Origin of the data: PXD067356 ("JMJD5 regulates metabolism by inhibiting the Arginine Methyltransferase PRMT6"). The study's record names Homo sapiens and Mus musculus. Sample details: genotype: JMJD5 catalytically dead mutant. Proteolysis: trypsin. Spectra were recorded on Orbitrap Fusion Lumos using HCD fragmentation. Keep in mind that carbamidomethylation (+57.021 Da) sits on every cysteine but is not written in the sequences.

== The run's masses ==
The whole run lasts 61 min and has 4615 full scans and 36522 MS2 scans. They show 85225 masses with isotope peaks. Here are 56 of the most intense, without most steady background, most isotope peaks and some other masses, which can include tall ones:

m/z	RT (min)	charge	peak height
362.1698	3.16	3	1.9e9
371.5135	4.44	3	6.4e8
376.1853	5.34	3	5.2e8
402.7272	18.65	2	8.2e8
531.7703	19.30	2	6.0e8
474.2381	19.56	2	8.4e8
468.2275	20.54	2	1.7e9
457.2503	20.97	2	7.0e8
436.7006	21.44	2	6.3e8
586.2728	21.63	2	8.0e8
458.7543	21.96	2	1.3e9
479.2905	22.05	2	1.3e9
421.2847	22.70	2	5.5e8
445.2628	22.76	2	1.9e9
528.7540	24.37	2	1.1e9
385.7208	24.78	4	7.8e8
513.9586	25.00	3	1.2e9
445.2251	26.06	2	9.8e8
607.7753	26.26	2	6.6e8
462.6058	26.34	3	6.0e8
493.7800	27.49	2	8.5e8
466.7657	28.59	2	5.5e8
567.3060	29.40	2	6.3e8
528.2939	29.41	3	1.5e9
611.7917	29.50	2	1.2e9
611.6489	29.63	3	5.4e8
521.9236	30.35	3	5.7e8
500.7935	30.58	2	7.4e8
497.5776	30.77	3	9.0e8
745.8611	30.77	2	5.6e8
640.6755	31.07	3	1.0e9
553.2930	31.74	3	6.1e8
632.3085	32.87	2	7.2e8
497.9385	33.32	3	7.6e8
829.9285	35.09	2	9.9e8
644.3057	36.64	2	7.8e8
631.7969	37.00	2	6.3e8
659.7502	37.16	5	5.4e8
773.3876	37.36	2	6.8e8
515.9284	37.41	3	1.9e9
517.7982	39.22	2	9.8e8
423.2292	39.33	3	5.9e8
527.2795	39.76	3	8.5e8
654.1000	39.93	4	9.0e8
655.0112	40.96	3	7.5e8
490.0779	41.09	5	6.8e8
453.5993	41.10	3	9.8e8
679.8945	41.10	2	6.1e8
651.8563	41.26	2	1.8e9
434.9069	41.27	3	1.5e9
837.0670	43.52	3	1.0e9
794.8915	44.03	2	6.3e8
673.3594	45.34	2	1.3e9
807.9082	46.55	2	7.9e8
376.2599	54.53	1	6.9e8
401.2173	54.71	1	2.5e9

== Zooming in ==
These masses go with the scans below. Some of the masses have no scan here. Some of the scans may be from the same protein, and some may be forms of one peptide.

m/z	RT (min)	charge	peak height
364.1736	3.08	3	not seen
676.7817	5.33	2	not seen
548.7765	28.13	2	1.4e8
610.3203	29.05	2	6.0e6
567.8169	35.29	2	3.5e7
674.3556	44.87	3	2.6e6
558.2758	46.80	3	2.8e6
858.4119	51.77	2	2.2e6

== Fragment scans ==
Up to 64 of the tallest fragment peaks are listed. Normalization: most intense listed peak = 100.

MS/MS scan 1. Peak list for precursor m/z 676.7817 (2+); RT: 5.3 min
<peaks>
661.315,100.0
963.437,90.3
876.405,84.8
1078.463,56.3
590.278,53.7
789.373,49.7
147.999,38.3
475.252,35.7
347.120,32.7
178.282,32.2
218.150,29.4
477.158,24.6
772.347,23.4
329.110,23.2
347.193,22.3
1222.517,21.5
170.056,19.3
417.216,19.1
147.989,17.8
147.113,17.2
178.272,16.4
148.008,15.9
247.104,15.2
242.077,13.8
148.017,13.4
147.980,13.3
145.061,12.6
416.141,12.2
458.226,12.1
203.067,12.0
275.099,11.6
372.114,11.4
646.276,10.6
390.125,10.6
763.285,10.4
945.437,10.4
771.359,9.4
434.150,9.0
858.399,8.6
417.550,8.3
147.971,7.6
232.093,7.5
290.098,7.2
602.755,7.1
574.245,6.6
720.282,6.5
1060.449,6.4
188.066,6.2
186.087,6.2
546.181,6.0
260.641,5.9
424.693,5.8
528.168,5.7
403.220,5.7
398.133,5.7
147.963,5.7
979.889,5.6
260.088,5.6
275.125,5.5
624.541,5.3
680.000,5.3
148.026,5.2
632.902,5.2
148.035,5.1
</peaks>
Call: (carb)-SGSDSSQADQEAK
Probability correct: 90%
Source protein: Ubiquitin-conjugating enzyme E2 J1 (UBE2J1, Q9Y385)
Assigned peaks:
145.061 → int(GS)
147.113 → y1
170.056 → b2-H2O
188.066 → b2
203.067 → int(SD)
218.150 → y2
242.077 → int(GSD-H2O)
247.104 → a3
260.088 → int(GSD)
275.099 → b3
290.098 → int(SDS)
347.120 → int(GSDS)
347.193 → y3
372.114 → b4-H2O
390.125 → b4
458.226 → y4-NH3
475.252 → y4
477.158 → b5
546.181 → b6-H2O
574.245 → y11-H2O++
590.278 → y5
602.755 → y12-H2O++
661.315 → y6
763.285 → b8
771.359 → y7-H2O
772.347 → y7-NH3
789.373 → y7
858.399 → y8-H2O
876.405 → y8
963.437 → y9
1060.449 → y10-H2O
1078.463 → y10
1222.517 → y12

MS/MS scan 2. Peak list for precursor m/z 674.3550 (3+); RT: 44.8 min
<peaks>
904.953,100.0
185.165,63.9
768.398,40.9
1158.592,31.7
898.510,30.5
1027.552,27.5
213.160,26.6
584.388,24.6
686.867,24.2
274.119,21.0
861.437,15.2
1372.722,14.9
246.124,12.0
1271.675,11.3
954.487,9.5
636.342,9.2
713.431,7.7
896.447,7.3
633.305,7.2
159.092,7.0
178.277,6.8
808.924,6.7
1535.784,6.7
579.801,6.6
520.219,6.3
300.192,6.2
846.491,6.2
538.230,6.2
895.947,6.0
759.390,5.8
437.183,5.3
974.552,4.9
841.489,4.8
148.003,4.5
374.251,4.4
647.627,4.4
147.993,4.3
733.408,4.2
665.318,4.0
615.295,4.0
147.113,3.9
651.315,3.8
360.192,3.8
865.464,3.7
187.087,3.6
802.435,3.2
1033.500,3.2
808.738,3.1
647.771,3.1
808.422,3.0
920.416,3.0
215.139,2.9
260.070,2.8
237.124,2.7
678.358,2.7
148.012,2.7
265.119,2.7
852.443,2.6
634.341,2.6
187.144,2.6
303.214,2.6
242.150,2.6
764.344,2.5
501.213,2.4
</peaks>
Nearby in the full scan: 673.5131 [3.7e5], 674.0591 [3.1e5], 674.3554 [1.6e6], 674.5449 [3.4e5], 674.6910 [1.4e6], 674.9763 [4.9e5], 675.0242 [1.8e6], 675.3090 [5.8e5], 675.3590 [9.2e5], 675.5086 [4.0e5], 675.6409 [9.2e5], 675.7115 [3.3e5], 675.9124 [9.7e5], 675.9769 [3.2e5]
Call: LVSWYTLMEGQEPIARK
Probability correct: 99%
Source protein: Ubiquitin carboxyl-terminal hydrolase 15 (USP15, Q9Y4E8)
Assigned peaks:
147.113 → y1
159.092 → W immonium
185.165 → a2
187.144 → int(TL-CO)
213.160 → b2
215.139 → int(TL)
237.124 → int(YT-CO)
246.124 → int(SW-CO)
265.119 → int(YT)
274.119 → int(SW)
300.192 → b3
303.214 → y2
374.251 → y3
437.183 → int(SWY)
538.230 → int(SWYT)
579.801 → y10++
584.388 → y5
636.342 → y11++
678.358 → y12-NH3++
686.867 → y12++
713.431 → y6
759.390 → y13-H2O++
768.398 → y13++
841.489 → y7
861.437 → y14++
895.947 → y15-H2O++
896.447 → y15-NH3++
898.510 → y8
904.953 → y15++
954.487 → y16++
1027.552 → y9
1158.592 → y10
1271.675 → y11
1372.722 → y12
1535.784 → y13

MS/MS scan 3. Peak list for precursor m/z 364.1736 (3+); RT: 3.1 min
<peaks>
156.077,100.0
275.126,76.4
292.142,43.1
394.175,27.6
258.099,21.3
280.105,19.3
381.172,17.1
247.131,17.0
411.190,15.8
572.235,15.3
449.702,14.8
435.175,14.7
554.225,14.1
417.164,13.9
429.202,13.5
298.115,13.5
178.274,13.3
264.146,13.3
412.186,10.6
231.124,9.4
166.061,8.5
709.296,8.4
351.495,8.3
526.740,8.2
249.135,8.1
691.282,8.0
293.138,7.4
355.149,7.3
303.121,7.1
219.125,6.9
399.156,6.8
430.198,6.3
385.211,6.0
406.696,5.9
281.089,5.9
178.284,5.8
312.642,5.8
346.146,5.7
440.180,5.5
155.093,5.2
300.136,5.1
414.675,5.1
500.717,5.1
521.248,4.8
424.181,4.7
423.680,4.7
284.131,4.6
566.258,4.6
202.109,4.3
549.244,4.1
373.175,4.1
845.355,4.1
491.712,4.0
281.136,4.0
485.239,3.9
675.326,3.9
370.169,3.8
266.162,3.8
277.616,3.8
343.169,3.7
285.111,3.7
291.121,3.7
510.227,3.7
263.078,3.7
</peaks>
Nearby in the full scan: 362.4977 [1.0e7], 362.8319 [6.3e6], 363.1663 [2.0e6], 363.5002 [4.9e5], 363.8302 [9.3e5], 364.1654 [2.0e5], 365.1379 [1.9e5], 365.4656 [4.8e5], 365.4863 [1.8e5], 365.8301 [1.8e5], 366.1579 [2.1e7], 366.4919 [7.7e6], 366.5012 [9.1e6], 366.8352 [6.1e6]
Call: none found

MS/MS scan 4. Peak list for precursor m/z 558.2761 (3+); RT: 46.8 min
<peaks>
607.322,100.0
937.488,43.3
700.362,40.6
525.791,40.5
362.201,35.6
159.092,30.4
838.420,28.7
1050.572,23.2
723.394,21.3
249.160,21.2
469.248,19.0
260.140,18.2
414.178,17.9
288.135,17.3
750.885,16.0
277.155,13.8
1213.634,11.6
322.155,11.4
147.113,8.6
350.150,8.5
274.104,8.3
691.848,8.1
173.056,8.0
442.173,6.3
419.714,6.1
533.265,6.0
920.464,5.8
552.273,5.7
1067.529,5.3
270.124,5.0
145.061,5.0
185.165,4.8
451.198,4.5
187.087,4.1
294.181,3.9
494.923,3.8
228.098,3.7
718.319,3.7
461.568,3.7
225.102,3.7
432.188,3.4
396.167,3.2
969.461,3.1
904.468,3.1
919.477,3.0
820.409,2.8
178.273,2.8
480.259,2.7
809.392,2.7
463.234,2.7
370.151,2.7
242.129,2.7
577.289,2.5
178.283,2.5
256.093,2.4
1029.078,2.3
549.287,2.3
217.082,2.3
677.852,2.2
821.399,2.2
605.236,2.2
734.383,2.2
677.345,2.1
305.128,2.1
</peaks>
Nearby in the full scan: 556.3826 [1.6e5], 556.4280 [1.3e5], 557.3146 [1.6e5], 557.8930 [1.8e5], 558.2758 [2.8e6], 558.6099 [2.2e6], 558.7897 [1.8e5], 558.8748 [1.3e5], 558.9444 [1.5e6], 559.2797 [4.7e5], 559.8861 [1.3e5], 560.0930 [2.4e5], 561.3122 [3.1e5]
Call: GDTWYLVDSRWFK
Probability correct: 99%
Source protein: Ubiquitin carboxyl-terminal hydrolase 15 (USP15, Q9Y4E8)
Assigned peaks:
145.061 → a2
147.113 → y1
159.092 → W immonium
173.056 → b2
217.082 → int(DT)
256.093 → b3-H2O
260.140 → int(TW-CO)
270.124 → int(TW-H2O)
274.104 → b3
277.155 → y2-NH3
288.135 → int(TW)
294.181 → y2
322.155 → int(WY-CO)
350.150 → int(WY)
362.201 → y5++
419.714 → y6++
442.173 → b4-H2O
451.198 → int(TWY)
463.234 → y3-NH3
469.248 → y7++
480.259 → y3
525.791 → y8++
552.273 → precursor-H2O+++
577.289 → int(SRWF)
605.236 → b5-H2O
607.322 → y9++
691.848 → y10-NH3++
700.362 → y10++
718.319 → b6-H2O
723.394 → y5
750.885 → y11++
820.409 → y6-H2O
821.399 → y6-NH3
838.420 → y6
919.477 → y7-H2O
920.464 → y7-NH3
937.488 → y7
1050.572 → y8
1213.634 → y9

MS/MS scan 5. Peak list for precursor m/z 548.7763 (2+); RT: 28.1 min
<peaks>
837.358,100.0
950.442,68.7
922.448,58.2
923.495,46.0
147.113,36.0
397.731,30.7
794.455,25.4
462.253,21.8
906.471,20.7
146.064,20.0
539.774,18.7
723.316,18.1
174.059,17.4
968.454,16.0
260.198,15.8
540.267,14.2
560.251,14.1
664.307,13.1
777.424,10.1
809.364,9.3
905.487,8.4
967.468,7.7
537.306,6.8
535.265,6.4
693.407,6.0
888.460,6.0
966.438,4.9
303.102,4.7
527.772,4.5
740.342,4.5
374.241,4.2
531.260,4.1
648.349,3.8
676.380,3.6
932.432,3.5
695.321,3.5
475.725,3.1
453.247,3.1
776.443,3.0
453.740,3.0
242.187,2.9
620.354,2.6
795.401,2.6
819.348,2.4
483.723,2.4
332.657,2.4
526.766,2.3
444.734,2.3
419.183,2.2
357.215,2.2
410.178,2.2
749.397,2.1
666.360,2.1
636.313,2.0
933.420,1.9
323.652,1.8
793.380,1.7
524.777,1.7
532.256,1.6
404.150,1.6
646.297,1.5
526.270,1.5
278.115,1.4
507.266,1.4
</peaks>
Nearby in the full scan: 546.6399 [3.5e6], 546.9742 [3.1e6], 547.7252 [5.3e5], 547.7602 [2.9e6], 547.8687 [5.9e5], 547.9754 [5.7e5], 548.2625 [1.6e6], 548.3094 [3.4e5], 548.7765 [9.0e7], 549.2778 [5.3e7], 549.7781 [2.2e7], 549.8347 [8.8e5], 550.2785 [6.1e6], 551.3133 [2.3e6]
Call: (ac)-METRYNLK
Probability correct: 99%
Source protein: Ubiquitin-conjugating enzyme E2 J1 (UBE2J1, Q9Y385)
Assigned peaks:
146.064 → a1
147.113 → y1
174.059 → b1
242.187 → y2-H2O
260.198 → y2
278.115 → int(YN)
303.102 → b2
357.215 → y3-NH3
374.241 → y3
397.731 → y6++
404.150 → b3
410.178 → b6-H2O++
419.183 → b6++
453.247 → y7-H2O++
453.740 → y7-NH3++
462.253 → y7++
475.725 → b7++
532.256 → a4
535.265 → int(TRYN)
537.306 → y4
539.774 → precursor-H2O++
540.267 → precursor-NH3++
560.251 → b4
676.380 → y5-NH3
693.407 → y5
695.321 → a5
723.316 → b5
776.443 → y6-H2O
777.424 → y6-NH3
794.455 → y6
809.364 → a6
819.348 → b6-H2O
837.358 → b6
905.487 → y7-H2O
906.471 → y7-NH3
922.448 → a7
923.495 → y7
932.432 → b7-H2O
933.420 → b7-NH3
950.442 → b7

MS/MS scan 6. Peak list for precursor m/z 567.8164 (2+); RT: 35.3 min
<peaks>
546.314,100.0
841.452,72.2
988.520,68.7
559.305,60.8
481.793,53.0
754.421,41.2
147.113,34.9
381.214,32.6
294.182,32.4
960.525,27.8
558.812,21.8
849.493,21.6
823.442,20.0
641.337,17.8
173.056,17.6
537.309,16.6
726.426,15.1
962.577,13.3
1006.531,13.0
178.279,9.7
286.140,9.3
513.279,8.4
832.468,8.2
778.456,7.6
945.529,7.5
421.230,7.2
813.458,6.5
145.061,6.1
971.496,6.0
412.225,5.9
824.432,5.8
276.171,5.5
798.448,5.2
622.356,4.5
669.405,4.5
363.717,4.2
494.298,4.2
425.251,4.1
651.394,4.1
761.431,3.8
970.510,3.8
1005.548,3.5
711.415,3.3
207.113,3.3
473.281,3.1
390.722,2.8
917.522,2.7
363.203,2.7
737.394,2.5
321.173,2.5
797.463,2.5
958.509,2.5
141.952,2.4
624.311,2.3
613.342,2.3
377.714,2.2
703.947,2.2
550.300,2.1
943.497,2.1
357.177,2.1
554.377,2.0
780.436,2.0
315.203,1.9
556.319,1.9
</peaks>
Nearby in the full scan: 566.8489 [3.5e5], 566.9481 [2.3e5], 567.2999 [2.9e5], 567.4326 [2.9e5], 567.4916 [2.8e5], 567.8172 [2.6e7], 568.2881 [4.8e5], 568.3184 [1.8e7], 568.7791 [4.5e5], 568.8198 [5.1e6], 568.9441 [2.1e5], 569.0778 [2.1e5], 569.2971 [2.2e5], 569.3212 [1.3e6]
Call: (carb)-ELARQISFK
Probability correct: 90%
Source protein: Ubiquitin-conjugating enzyme E2 J1 (UBE2J1, Q9Y385)
Assigned peaks:
145.061 → a1
147.113 → y1
173.056 → b1
276.171 → y2-H2O
286.140 → b2
294.182 → y2
321.173 → b5++
357.177 → b3
363.203 → y3-H2O
377.714 → b6++
381.214 → y3
412.225 → b7-H2O++
421.230 → b7++
425.251 → y7++
473.281 → y8-NH3++
481.793 → y8++
494.298 → y4
513.279 → b4
558.812 → precursor-H2O++
559.305 → precursor-NH3++
613.342 → a5
622.356 → y5
624.311 → b5-NH3
641.337 → b5
726.426 → a6
737.394 → b6-NH3
754.421 → b6
761.431 → y6-NH3
778.456 → y6
813.458 → a7
823.442 → b7-H2O
824.432 → b7-NH3
832.468 → y7-NH3
841.452 → b7
849.493 → y7
960.525 → a8
962.577 → y8
970.510 → b8-H2O
971.496 → b8-NH3
988.520 → b8

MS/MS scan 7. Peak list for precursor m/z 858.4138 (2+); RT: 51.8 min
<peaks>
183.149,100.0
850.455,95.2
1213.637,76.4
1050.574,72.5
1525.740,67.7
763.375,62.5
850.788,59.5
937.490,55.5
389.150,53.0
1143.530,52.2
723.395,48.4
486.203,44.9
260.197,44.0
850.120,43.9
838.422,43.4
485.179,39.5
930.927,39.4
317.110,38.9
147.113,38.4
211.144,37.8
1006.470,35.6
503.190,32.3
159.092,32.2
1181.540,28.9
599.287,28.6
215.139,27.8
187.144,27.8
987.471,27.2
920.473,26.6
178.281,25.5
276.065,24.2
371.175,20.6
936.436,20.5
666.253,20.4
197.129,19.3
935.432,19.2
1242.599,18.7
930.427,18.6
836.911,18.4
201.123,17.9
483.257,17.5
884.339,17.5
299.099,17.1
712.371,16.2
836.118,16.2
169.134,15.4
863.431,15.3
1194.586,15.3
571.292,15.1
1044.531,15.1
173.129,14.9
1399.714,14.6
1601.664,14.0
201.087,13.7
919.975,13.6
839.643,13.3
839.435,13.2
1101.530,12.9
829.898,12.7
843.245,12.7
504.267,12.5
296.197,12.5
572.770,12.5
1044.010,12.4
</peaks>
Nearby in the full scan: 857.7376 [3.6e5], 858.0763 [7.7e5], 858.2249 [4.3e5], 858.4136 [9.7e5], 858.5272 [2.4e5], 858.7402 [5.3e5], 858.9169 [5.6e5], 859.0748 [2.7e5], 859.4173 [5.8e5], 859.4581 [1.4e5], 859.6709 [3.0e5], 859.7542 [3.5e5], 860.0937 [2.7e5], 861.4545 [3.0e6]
Compared with scan 4, the neutral mass is about 43.01 Da heavier. Recurring here: scan 4's y1, y5, y6, y7, y8 and y9. Moved by the same mass: that scan's b3 to 317.110.
Call: (carb)-GDTWYLVDSRWFK
Probability correct: 75%
Next best: something else - 25%
Source protein: Ubiquitin carboxyl-terminal hydrolase 15 (USP15, Q9Y4E8), if the peptide is right
Assigned peaks:
147.113 → y1
159.092 → W immonium
299.099 → b3-H2O
317.110 → b3
485.179 → b4-H2O
503.190 → b4
666.253 → b5
723.395 → y5
838.422 → y6
937.490 → y7
1050.574 → y8
1213.637 → y9
1399.714 → y10

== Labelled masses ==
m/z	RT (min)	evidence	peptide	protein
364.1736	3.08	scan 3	no label	-
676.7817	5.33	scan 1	(carb)-SGSDSSQADQEAK	UBE2J1
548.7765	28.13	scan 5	(ac)-METRYNLK	UBE2J1
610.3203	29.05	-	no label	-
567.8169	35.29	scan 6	(carb)-ELARQISFK	UBE2J1
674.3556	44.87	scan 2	LVSWYTLMEGQEPIARK	USP15
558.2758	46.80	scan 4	GDTWYLVDSRWFK	USP15
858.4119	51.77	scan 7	(carb)-GDTWYLVDSRWFK (uncertain)	USP15, if the peptide is right

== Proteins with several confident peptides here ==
- Scans 1, 5 and 6: 3 peptides of Ubiquitin-conjugating enzyme E2 J1 (UBE2J1, Q9Y385). These scans cover residues 1-8 and 165-186 of its 318 residues.
- Scans 2 and 4: 2 peptides of Ubiquitin carboxyl-terminal hydrolase 15 (USP15, Q9Y4E8). These scans cover residues 27-39 and 100-116 of its 981 residues. Scan 7 may belong here too.